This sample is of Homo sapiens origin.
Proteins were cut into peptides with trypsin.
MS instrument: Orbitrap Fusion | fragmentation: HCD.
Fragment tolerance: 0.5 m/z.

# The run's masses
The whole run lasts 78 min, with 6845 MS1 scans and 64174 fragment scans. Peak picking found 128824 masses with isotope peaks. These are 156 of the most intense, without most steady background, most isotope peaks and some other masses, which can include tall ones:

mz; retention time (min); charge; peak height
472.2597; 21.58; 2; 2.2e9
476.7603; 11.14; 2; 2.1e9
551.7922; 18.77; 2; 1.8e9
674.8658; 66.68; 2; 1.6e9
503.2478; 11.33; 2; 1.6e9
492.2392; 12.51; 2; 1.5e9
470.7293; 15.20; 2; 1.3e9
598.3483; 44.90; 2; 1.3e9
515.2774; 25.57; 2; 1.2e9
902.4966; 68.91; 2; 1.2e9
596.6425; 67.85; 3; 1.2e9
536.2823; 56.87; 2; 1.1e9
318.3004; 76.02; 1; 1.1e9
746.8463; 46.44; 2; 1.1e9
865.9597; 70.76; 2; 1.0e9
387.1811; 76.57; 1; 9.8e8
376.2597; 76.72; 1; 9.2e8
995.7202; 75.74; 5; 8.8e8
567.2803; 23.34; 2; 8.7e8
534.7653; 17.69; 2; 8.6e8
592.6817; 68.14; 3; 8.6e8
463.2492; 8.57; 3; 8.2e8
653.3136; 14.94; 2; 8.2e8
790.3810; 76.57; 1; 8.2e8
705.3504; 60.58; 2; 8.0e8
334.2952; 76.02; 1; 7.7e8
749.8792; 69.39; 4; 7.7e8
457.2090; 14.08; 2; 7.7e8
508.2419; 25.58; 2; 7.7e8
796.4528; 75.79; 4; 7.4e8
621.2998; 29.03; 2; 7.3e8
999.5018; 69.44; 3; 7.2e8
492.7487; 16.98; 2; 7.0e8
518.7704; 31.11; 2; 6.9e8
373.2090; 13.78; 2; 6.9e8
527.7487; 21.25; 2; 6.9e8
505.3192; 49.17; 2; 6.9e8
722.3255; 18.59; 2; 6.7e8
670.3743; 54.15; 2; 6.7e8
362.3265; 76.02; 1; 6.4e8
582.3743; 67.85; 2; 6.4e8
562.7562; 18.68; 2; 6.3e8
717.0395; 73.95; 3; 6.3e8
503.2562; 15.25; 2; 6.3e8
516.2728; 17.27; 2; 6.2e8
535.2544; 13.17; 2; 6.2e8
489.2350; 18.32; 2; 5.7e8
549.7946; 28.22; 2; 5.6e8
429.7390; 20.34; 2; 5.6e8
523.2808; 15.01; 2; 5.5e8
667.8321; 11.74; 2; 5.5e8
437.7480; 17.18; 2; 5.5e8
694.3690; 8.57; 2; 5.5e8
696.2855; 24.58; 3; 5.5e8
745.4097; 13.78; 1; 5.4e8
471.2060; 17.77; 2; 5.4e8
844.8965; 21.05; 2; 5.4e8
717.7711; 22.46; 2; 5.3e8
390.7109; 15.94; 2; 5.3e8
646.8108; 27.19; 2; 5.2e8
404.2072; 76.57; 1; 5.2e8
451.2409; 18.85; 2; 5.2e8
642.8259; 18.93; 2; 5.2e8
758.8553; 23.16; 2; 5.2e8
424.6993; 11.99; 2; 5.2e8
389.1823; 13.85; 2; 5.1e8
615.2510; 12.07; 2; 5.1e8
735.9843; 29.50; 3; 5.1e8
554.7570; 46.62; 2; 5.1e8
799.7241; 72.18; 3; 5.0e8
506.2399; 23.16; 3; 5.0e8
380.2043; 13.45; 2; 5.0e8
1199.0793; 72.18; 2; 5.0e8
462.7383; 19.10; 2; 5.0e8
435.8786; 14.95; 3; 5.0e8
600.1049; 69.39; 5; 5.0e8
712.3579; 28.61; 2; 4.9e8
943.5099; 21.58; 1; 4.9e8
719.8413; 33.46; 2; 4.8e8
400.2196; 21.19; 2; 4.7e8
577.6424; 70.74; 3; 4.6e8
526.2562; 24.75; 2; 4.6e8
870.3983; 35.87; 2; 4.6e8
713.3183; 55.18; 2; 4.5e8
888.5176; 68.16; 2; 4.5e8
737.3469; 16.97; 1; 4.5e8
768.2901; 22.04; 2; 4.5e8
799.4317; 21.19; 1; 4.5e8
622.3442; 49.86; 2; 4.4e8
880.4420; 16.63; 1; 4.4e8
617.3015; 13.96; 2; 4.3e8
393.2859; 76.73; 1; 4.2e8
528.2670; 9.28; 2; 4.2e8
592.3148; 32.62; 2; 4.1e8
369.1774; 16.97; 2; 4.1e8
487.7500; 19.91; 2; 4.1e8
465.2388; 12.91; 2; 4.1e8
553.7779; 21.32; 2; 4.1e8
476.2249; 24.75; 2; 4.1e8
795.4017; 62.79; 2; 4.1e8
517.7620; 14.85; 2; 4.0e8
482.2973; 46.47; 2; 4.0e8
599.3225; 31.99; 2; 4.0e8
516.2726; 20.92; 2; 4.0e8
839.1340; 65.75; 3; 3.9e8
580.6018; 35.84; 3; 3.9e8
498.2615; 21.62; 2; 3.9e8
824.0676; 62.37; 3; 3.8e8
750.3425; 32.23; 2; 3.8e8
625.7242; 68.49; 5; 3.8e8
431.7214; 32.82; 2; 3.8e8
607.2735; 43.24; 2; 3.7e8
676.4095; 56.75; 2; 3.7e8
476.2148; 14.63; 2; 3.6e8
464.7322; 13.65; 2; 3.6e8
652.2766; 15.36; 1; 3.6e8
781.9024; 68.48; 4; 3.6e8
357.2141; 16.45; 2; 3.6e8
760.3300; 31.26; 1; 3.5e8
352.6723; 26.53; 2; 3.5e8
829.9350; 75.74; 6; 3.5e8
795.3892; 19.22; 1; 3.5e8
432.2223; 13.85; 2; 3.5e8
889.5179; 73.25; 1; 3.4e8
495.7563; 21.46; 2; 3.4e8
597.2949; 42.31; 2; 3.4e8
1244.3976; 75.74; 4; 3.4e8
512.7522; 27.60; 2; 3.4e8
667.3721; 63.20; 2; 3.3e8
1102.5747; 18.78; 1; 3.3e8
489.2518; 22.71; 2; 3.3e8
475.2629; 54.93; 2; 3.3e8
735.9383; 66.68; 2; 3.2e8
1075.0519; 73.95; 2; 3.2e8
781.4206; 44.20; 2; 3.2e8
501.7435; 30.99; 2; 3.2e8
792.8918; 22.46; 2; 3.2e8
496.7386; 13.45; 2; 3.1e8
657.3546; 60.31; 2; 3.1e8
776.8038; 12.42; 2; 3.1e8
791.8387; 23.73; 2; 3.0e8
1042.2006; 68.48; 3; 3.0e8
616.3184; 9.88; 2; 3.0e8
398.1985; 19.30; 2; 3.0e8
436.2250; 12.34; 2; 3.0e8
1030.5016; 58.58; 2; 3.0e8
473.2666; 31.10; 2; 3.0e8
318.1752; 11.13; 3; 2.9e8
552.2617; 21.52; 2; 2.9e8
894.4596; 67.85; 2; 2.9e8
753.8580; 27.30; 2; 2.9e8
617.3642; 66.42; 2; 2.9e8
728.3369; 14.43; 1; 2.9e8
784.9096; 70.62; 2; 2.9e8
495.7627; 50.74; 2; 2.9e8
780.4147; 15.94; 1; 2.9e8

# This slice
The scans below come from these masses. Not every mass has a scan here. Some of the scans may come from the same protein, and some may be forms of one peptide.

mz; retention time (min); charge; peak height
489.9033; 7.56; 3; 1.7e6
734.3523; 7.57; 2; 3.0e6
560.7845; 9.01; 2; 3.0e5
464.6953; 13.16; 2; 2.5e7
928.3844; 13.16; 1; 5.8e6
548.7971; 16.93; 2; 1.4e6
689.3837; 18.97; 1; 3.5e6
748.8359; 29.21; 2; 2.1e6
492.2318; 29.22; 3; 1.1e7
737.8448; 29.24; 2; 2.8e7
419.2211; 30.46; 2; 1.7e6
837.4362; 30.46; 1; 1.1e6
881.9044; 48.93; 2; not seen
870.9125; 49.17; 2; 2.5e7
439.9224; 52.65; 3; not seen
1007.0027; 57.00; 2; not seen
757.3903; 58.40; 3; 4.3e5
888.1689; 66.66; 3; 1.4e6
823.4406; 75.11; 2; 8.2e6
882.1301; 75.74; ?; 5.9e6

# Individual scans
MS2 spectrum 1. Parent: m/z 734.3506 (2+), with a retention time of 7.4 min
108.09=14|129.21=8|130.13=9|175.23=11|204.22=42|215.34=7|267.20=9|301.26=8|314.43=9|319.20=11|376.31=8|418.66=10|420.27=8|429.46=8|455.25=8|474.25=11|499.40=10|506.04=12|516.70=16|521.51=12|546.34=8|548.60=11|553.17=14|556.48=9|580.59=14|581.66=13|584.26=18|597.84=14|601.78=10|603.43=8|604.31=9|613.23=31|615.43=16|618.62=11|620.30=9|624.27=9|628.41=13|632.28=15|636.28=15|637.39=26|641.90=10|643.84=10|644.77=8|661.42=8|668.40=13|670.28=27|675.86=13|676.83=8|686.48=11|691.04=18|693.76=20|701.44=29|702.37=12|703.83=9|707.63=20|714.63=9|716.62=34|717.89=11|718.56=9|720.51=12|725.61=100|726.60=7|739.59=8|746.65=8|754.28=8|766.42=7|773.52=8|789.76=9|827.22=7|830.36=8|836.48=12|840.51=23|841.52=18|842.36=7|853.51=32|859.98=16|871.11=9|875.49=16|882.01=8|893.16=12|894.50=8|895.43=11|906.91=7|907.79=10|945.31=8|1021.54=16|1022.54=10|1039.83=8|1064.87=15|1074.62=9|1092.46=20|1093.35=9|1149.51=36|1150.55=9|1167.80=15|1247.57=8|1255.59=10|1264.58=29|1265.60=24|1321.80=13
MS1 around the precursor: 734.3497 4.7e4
Ion assignments: 204.22 y2, 319.20 y3, 376.31 y4, 615.43 y7, 686.48 y8, 840.51 y10, 1167.80 y14, 613.23 y15²⁺, 301.26 b4, 628.41 b8, 853.51 b11, 1021.54 b13, 1092.46 b14, 1149.51 b15, 1264.58 b16, 129.21 y1-H2O, 130.13 y1-NH3, 668.40 y8-H2O, 836.48 b11-NH3, 1074.62 b14-H2O, 1247.57 b16-NH3, 1321.80 b17 or y17-NH3, 725.61 p-H2O²⁺, 1022.54 b13 13C, 1093.35 b14 13C, 1150.55 b15 13C, 1265.60 b16 13C
Ranking:
1. EGGGGGGRPGAPAAGDGK [firm]
From: Heterogeneous nuclear ribonucleoprotein U (HNRNPU, Q00839)

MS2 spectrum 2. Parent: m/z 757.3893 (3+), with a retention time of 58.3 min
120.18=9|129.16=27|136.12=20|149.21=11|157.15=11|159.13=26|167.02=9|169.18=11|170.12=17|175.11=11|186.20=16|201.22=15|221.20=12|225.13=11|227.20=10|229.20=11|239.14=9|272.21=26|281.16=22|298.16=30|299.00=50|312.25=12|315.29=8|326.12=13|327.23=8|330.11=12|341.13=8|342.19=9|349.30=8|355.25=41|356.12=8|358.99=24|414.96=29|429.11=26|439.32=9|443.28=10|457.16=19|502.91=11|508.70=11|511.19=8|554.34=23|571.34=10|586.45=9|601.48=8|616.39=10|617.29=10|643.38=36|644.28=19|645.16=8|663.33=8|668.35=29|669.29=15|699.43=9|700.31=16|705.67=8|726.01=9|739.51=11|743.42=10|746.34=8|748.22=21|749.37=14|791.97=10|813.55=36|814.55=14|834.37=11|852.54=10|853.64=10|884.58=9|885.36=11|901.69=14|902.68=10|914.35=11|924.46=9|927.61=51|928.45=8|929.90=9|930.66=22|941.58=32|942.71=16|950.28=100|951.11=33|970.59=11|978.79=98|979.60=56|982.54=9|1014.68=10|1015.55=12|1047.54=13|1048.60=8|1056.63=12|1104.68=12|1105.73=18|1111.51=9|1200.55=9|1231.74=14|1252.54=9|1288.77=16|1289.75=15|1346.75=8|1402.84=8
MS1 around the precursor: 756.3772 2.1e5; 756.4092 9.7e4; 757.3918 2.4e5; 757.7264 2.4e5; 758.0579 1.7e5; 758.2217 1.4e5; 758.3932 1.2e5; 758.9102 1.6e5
Ion assignments: 175.11 y1, 272.21 y2, 229.20 y3²⁺, 643.38 y4, 813.55 y6, 941.58 y7, 1104.68 y8, 1288.77 y10, 1402.84 y11, 929.90 y15²⁺, 978.79 y16²⁺, 315.29 b2, 982.54 b8, 157.15 y1-H2O, 439.32 y3-H2O, 298.16 b2-NH3, 136.12 imm(Y), 159.13 imm(W), 644.28 y4 13C, 942.71 y7 13C, 1289.75 y10 13C
Ranking:
1. WKPPMIDNPSYQGIWK[Carbamidomethyl]PR [good]
From: Calnexin (CANX, P27824)

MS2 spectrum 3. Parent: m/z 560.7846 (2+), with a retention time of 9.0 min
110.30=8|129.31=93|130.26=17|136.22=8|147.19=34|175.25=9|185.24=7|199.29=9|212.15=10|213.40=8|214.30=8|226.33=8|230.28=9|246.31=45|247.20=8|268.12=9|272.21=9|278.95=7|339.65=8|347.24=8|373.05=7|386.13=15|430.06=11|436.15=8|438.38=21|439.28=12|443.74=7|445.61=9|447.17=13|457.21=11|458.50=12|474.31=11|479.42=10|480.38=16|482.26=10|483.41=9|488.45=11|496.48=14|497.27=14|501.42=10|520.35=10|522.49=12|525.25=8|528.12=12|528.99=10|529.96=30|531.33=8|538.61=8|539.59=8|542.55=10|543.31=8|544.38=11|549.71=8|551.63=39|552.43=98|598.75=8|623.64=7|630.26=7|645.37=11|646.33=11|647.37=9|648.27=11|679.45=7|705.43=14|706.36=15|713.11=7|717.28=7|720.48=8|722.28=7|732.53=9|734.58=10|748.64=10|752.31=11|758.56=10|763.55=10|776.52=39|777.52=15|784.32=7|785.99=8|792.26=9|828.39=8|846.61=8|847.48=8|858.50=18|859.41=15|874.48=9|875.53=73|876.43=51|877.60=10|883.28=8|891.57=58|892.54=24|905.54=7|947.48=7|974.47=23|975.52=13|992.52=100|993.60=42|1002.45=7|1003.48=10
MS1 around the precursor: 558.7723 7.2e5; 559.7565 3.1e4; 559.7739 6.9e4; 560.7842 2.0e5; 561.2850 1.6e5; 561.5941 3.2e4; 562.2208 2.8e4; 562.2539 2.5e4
Ion assignments: 147.19 y1, 246.31 y2, 480.38 y4, 705.43 y6, 776.52 y7, 891.57 y8, 992.52 y9, 230.28 b2, 875.53 b8, 974.47 b9, 129.31 y1-H2O, 874.48 y8-NH3, 720.48 b7-H2O, 858.50 b8-NH3, 551.63 p-H2O²⁺, 777.52 y7 13C, 876.43 b8 13C, 892.54 y8 13C, 993.60 y9 13C
Ranking:
1. KTDAPQPDVK with a sodium ion in place of a proton (+21.982 Da); the site is not settled [good]
From: Calnexin (CANX, P27824)

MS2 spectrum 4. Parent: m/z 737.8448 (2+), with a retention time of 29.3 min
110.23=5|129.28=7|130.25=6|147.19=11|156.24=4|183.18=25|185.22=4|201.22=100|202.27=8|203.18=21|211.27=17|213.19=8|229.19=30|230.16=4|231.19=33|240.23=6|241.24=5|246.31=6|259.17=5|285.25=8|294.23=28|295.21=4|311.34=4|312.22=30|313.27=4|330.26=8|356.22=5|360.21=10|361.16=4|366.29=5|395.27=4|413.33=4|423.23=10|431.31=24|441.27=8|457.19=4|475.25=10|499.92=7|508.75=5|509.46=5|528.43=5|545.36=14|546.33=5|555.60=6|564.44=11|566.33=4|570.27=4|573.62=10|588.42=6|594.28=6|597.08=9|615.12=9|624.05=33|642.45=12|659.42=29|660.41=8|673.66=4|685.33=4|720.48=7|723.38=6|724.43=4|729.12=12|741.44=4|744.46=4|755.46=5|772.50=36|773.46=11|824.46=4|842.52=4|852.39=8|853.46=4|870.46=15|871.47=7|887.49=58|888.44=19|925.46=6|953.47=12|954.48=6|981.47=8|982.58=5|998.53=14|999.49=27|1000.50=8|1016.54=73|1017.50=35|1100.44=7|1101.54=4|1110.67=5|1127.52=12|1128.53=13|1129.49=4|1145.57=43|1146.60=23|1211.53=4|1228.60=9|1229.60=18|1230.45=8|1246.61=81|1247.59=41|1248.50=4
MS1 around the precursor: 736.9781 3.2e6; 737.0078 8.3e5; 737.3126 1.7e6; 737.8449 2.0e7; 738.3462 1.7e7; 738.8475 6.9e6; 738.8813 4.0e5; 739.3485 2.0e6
Ion assignments: 147.19 y1, 294.23 y2, 431.31 y3, 545.36 y4, 659.42 y5, 772.50 y6, 887.49 y7, 1016.54 y8, 1145.57 y9, 573.62 y9²⁺, 1246.61 y10, 624.05 y10²⁺, 229.19 b2, 330.26 b3, 588.42 b5, 413.33 y3-H2O, 642.45 y5-NH3, 755.46 y6-NH3, 870.46 y7-NH3, 998.53 y8-H2O, 999.49 y8-NH3, 1127.52 y9-H2O, 1128.53 y9-NH3, 564.44 y9-H2O²⁺, 1228.60 y10-H2O, 1229.60 y10-NH3, 211.27 b2-H2O, 312.22 b3-H2O, 441.27 b4-H2O, 570.27 b5-H2O, 685.33 b6-H2O, 201.22 a2, 729.12 p-H2O²⁺, 110.23 imm(H), 546.33 y4 13C, 660.41 y5 13C, 773.46 y6 13C, 871.47 y7-NH3 13C, 888.44 y7 13C, 1000.50 y8-NH3 13C, 1017.50 y8 13C, 1129.49 y9-NH3 13C, 1146.60 y9 13C, 1230.45 y10-NH3 13C, 1247.59 y10 13C
Ranking:
1. EVTEEDLNNHFK [firm]
From: 3-hydroxyisobutyryl-CoA hydrolase, mitochondrial (HIBCH, Q6NVY1)

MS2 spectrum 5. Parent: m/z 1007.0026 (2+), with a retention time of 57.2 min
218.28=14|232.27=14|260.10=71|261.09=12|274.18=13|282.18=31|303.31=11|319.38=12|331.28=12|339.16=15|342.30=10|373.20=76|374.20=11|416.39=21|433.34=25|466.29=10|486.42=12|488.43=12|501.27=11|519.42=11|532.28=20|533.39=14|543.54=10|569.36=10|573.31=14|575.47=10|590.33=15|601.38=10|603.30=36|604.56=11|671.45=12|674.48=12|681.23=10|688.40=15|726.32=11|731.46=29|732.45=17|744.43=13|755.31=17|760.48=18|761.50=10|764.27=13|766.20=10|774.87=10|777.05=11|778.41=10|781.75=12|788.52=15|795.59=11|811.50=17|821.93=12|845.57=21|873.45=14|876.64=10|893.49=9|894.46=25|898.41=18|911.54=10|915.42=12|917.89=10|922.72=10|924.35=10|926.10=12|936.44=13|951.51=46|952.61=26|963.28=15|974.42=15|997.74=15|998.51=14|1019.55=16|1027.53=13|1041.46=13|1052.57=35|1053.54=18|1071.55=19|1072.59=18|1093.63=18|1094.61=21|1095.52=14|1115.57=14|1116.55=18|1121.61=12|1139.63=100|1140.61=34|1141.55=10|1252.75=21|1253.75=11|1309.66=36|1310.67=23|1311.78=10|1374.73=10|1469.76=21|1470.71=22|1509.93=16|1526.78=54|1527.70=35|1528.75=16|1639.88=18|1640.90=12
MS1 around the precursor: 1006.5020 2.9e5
Ion assignments: 486.42 y4, 1526.78 y13, 573.31 a5, 373.20 y3 or b3, 601.38 y5 or b5
Ranking:
1. SRENNNNNEKVLDLEPK [tentative]
From: Coilin (COIL, P38432), if the peptide is right

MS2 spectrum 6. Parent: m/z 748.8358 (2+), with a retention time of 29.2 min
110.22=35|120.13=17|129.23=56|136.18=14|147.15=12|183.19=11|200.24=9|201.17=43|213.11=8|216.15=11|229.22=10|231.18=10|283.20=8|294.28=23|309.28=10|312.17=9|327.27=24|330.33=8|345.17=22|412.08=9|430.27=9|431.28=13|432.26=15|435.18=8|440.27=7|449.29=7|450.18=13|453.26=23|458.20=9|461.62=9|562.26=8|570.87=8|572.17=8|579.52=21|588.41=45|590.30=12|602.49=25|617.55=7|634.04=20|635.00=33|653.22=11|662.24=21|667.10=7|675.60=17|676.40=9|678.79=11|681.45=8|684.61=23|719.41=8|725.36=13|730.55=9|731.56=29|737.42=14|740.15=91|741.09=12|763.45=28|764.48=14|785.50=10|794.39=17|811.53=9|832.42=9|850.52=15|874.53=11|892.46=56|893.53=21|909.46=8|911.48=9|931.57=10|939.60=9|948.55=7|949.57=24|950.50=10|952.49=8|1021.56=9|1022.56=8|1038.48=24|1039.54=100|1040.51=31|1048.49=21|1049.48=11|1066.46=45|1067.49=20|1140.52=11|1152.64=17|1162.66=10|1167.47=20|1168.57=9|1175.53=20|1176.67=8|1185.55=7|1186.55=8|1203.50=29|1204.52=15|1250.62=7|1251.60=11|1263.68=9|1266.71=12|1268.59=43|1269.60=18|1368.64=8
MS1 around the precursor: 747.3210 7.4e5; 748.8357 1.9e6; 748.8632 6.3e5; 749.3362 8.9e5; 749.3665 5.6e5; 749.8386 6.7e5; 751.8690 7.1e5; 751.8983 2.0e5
Relative to scan 4, the neutral mass is about 21.98 Da heavier. Shared peaks include scan 4's b2, b3, b5, y1, y2 and y3. Shifted by that mass, divided by the ion's charge: scan 4's y7 to 909.46, y8 to 1038.48, y9 to 1167.47, y10 to 1268.59, y10²⁺ to 635.00.
Ion assignments: 147.15 y1, 294.28 y2, 431.28 y3, 909.46 y7, 1038.48 y8, 1167.47 y9, 1268.59 y10, 635.00 y10²⁺, 229.22 b2, 330.33 b3, 588.41 b5, 725.36 b6, 952.49 b8, 1066.46 b9, 1203.50 b10, 129.23 y1-H2O, 892.46 y7-NH3, 1250.62 y10-H2O, 1251.60 y10-NH3, 312.17 b3-H2O, 1048.49 b9-H2O, 1185.55 b10-H2O, 1186.55 b10-NH3, 201.17 a2, 1175.53 a10, 740.15 p-H2O²⁺, 110.22 imm(H), 120.13 imm(F), 893.53 y7-NH3 13C, 1049.48 b9-H2O 13C, 1067.49 b9 13C, 1168.57 y9 13C, 1204.52 b10 13C, 1269.60 y10 13C
Ranking:
1. EVTEEDLNNHFK + a sodium ion in place of a proton (+21.982 Da) (site open) [good]
From: 3-hydroxyisobutyryl-CoA hydrolase, mitochondrial (HIBCH, Q6NVY1)

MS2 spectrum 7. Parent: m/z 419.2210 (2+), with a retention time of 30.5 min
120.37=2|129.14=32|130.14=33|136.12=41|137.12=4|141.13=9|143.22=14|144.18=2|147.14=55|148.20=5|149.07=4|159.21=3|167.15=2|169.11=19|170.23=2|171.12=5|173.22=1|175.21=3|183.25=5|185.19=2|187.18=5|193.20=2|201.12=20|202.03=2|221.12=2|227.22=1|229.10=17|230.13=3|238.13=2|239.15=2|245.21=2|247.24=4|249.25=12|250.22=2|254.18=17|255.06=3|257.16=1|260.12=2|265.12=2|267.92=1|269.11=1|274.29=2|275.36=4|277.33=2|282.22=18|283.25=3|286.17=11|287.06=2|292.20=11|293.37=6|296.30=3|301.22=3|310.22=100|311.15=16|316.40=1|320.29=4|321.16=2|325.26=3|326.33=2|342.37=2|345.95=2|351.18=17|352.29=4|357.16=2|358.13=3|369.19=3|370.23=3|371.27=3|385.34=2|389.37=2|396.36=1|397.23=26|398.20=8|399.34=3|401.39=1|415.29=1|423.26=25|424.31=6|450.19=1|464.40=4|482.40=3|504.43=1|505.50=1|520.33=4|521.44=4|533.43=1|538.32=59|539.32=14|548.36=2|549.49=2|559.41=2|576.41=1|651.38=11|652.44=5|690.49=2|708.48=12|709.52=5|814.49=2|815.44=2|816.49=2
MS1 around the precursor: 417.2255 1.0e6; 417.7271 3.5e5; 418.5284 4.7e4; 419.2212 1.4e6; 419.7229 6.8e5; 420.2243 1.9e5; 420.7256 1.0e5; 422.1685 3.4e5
Ion assignments: 147.14 y1, 310.22 y2, 423.26 y3, 538.32 y4, 651.38 y5, 708.48 y6, 187.18 b2, 129.14 y1-H2O, 130.14 y1-NH3, 292.20 y2-H2O, 520.33 y4-H2O, 690.49 y6-H2O, 169.11 b2-H2O, 282.22 b3-H2O, 397.23 b4-H2O, 136.12 imm(Y), 398.20 b4-H2O 13C, 424.31 y3 13C, 539.32 y4 13C, 652.44 y5 13C, 709.52 y6 13C
Ranking:
1. EGLDIYK [firm]
From: Phosphatidylinositol-binding clathrin assembly protein (PICALM, Q13492)

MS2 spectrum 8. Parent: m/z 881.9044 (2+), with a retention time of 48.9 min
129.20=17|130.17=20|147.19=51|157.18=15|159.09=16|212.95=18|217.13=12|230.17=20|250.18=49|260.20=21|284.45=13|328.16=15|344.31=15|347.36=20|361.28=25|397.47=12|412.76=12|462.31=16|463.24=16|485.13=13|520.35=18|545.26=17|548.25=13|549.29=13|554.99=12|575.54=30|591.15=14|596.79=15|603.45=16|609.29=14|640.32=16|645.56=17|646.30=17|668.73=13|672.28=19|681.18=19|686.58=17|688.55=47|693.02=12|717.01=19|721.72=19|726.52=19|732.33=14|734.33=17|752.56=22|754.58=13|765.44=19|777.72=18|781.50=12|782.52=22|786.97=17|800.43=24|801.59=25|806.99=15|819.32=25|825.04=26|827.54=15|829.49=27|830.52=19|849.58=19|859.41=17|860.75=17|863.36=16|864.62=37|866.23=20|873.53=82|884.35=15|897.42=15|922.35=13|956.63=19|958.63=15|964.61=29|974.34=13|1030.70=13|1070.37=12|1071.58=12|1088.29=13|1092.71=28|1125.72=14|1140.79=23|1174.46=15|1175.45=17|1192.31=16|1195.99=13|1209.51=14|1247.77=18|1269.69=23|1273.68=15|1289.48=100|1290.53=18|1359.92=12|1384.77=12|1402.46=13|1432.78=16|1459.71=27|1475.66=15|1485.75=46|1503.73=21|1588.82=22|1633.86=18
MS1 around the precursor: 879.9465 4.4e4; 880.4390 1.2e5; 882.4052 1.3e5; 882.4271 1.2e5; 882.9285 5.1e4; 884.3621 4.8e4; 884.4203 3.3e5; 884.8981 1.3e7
Ion assignments: -
Ranking: no confident match

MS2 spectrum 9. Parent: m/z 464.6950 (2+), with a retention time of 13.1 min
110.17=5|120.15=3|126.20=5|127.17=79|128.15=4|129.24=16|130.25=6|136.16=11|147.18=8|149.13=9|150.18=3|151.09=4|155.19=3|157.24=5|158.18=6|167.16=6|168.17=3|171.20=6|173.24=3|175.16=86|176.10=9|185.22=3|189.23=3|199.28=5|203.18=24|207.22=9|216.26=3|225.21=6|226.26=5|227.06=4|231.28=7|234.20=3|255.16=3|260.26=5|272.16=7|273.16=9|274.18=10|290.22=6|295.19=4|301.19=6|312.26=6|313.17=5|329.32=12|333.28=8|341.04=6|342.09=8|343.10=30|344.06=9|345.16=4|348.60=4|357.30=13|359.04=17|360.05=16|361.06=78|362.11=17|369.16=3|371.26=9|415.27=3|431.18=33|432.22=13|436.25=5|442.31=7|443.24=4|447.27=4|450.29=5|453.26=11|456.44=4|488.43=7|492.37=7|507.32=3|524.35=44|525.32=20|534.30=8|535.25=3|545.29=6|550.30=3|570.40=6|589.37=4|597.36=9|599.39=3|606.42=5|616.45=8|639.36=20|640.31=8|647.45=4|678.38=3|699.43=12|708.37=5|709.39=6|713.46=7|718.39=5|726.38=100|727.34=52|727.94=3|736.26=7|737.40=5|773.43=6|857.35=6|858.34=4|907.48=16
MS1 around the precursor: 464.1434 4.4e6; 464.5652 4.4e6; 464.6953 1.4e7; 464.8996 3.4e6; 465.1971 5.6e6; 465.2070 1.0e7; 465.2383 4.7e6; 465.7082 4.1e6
Ion assignments: 453.26 y3, 524.35 y4, 726.38 y6, 857.35 y7, 203.18 b2, 158.18 y1-NH3, 436.25 y3-NH3, 507.32 y4-NH3, 708.37 y6-H2O, 709.39 y6-NH3, 185.22 b2-H2O, 736.26 b7-H2O, 175.16 y1 or a2, 273.16 y2-NH3 or b3-NH3, 639.36 y5 or b6, 136.16 imm(Y), 525.32 y4 13C, 727.34 y6 13C, 858.34 y7 13C
Ranking:
1. AMSDAYDR [firm]
From: Purine nucleoside phosphorylase (PNP, P00491)

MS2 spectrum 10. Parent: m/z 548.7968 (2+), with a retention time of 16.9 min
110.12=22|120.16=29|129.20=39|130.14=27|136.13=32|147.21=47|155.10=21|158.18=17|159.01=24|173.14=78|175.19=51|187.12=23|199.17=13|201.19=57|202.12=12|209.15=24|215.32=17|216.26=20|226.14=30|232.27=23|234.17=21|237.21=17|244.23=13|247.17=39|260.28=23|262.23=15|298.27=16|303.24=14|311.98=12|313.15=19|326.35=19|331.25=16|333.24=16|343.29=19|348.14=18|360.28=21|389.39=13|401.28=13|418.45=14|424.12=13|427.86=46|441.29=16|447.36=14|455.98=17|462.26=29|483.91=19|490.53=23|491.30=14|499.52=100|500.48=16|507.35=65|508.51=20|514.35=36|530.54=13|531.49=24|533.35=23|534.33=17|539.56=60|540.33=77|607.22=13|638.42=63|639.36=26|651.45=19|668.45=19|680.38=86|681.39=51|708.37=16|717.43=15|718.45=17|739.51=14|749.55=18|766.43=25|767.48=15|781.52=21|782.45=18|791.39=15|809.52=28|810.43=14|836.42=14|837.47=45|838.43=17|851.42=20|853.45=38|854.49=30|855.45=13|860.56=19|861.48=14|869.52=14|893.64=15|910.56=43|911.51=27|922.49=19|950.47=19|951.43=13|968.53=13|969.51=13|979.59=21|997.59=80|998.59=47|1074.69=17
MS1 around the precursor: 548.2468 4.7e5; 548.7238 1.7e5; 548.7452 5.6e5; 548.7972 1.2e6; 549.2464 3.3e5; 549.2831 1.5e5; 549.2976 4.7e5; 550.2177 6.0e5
Ion assignments: 147.21 y1, 260.28 y2, 389.39 y3, 540.33 y4, 668.45 y5, 781.52 y6, 910.56 y7, 455.98 y7²⁺, 997.59 y8, 499.52 y8²⁺, 187.12 b2, 708.37 b6, 837.47 b7, 950.47 b8, 129.20 y1-H2O, 979.59 y8-H2O, 298.27 b3-H2O, 539.56 p-H2O²⁺, 838.43 b7 13C, 911.51 y7 13C, 951.43 b8 13C, 998.59 y8 13C
Ranking:
1. VSELKEELK, carrying a sodium ion in place of a proton (+21.982 Da) at an undetermined site [good]
From: Heterogeneous nuclear ribonucleoprotein U (HNRNPU, Q00839)

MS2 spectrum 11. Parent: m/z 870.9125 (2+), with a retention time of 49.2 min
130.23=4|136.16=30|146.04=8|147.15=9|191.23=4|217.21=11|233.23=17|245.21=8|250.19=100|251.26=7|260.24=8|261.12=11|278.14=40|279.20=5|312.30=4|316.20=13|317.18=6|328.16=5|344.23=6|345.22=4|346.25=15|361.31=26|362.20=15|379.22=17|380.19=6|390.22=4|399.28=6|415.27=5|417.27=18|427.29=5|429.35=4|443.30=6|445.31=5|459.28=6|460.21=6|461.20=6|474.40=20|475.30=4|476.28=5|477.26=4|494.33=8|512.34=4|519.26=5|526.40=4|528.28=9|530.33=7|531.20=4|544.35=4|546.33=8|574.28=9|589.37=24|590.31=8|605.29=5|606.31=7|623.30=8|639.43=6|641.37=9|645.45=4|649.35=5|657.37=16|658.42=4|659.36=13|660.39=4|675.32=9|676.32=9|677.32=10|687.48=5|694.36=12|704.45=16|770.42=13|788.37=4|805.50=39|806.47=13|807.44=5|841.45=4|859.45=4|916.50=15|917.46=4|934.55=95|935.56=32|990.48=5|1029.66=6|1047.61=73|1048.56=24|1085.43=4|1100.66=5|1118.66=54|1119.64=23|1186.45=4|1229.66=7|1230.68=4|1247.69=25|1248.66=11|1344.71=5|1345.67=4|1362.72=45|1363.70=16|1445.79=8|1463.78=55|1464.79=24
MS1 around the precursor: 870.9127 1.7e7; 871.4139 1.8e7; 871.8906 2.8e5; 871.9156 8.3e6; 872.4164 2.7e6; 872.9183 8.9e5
Ion assignments: 147.15 y1, 260.24 y2, 361.31 y3, 474.40 y4, 589.37 y5, 704.45 y6, 805.50 y7, 934.55 y8, 1047.61 y9, 1118.66 y10, 1247.69 y11, 1362.72 y12, 1463.78 y13, 278.14 b2, 379.22 b3, 494.33 b4, 623.30 b5, 694.36 b6, 807.44 b7, 130.23 y1-NH3, 344.23 y3-NH3, 687.48 y6-NH3, 788.37 y7-NH3, 916.50 y8-H2O, 1029.66 y9-H2O, 1100.66 y10-H2O, 1229.66 y11-H2O, 1344.71 y12-H2O, 1445.79 y13-H2O, 261.12 b2-NH3, 476.28 b4-H2O, 605.29 b5-H2O, 606.31 b5-NH3, 677.32 b6-NH3, 250.19 a2, 136.16 imm(Y), 380.19 b3 13C, 475.30 y4 13C, 590.31 y5 13C, 806.47 y7 13C, 935.56 y8 13C, 1048.56 y9 13C, 1119.64 y10 13C, 1248.66 y11 13C, 1363.70 y12 13C, 1464.79 y13 13C
Ranking:
1. NYTDEAIETDDLTIK [firm]
From: Proteasome subunit alpha type-7 (PSMA7, O14818)

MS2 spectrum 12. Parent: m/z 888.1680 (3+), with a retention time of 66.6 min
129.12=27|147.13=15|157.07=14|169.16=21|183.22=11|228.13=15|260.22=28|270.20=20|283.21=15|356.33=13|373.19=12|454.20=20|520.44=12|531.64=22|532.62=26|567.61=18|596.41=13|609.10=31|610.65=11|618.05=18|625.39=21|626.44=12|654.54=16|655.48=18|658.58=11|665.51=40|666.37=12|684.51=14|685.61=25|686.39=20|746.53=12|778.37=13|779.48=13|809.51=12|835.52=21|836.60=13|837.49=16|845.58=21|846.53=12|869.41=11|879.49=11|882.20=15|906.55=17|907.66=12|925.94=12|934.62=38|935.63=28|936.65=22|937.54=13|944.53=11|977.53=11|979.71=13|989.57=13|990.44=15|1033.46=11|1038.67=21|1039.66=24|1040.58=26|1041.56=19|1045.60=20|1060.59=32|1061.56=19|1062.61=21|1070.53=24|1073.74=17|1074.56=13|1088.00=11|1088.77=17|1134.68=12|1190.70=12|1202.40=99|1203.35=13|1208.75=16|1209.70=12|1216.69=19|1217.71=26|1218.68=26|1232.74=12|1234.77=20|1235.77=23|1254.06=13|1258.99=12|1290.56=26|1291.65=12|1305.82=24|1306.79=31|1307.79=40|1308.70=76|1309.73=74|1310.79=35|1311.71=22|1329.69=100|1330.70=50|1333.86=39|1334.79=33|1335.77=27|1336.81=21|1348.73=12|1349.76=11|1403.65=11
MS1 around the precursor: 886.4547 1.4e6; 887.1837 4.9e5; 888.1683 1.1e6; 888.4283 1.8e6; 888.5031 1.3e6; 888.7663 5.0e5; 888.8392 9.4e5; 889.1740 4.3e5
Ion assignments: 147.13 y1, 260.22 y2, 684.51 y6, 1060.59 y9, 1232.74 y11, 1329.69 y12, 665.51 y12²⁺, 1254.06 y24²⁺, 157.07 b2, 228.13 b3, 625.39 b7, 835.52 b9, 934.62 b10, 1062.61 b11, 567.61 b12²⁺, 1234.77 b13, 618.05 b13²⁺, 1333.86 b14, 925.94 b19²⁺, 1038.67 b21²⁺, 1202.40 b24²⁺, 1258.99 b25²⁺, 1045.60 b11-NH3, 1216.69 b13-H2O, 609.10 b13-H2O²⁺, 658.58 b14-H2O²⁺, 129.12 a2 or y1-H2O, 882.20 p-H2O³⁺, 836.60 b9 13C, 935.63 b10 13C, 1061.56 y9 13C, 1330.70 y12 13C, 1334.79 b14 13C
Ranking:
1. GVAGALRPLVQATVPATPEQPVLDLK with a sodium ion in place of a proton (+21.982 Da); the site is not settled [good]
From: Putative cytochrome b-c1 complex subunit Rieske-like protein 1 (UQCRFS1P1, P0C7P4) (or a close relative)

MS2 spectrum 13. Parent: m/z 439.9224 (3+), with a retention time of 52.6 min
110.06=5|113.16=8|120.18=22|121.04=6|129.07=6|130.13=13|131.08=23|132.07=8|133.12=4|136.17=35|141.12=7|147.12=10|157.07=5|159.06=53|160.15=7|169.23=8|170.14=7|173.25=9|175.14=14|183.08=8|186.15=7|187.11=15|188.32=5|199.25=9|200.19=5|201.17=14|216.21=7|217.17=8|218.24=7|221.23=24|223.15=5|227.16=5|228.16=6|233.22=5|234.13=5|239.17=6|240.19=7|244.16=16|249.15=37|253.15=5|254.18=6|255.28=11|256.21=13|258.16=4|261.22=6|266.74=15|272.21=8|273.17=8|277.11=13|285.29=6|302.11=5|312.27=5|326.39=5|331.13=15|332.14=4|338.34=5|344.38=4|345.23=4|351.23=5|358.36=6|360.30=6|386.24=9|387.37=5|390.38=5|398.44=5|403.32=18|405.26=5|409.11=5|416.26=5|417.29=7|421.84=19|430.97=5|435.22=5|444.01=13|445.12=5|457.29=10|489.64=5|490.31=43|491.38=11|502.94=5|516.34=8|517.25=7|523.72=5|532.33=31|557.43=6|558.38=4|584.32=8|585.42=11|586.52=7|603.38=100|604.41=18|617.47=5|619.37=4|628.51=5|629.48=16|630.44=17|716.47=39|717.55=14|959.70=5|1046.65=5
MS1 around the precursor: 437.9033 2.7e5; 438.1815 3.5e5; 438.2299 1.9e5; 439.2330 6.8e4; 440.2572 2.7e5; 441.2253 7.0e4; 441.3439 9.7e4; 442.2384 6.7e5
Ion assignments: 147.12 y1, 403.32 y3, 490.31 y4, 603.38 y5, 716.47 y6, 1046.65 y9, 272.21 b3, 416.26 b5, 129.07 y1-H2O, 130.13 y1-NH3, 201.17 y2-NH3, 386.24 y3-NH3, 585.42 y5-H2O, 254.18 b3-H2O, 584.32 b6-H2O, 131.08 a2, 244.16 a3, 491.38 y4 13C, 604.41 y5 13C, 717.55 y6 13C
Ranking:
1. GTLSGWILSK[Carbamidomethyl]AK [fair]
From: Calnexin (CANX, P27824), if the peptide is right

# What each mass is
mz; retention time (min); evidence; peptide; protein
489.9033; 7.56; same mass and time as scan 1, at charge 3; EGGGGGGRPGAPAAGDGK; HNRNPU
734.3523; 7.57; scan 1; EGGGGGGRPGAPAAGDGK; HNRNPU
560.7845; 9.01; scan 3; KTDAPQPDVK and a sodium ion in place of a proton (+21.982 Da), position not fixed by the fragments; CANX
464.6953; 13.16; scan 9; AMSDAYDR; PNP
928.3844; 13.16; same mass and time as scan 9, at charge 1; AMSDAYDR; PNP
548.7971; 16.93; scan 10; VSELKEELK with a sodium ion in place of a proton (+21.982 Da) (unlocalised); HNRNPU
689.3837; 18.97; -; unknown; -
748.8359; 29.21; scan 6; EVTEEDLNNHFK with a sodium ion in place of a proton (+21.982 Da) (unlocalised); HIBCH
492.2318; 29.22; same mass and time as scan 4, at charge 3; EVTEEDLNNHFK; HIBCH
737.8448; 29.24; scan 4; EVTEEDLNNHFK; HIBCH
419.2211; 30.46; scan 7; EGLDIYK; PICALM
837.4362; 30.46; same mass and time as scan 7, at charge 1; EGLDIYK; PICALM
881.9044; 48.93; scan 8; unknown; -
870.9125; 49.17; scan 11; NYTDEAIETDDLTIK; PSMA7
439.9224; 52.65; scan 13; GTLSGWILSK[Carbamidomethyl]AK (uncertain); CANX, if the peptide is right
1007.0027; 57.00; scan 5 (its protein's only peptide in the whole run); SRENNNNNEKVLDLEPK (only a guess); COIL, if the peptide is right (rests on one peptide)
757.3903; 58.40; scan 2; WKPPMIDNPSYQGIWK[Carbamidomethyl]PR; CANX
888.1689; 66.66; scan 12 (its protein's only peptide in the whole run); GVAGALRPLVQATVPATPEQPVLDLK with a sodium ion in place of a proton (+21.982 Da) (unlocalised); UQCRFS1P1 (or a close relative) (rests on one peptide)
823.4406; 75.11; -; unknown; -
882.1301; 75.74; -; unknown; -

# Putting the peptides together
- Scans 1 and 10: 2 peptides of Heterogeneous nuclear ribonucleoprotein U (HNRNPU, Q00839). These scans cover residues 13-21 and 217-234 of its 825 residues.
- Scans 2 and 3: 2 peptides of Calnexin (CANX, P27824). These scans cover residues 383-400 and 516-525 of its 592 residues. Scan 13 may belong here too.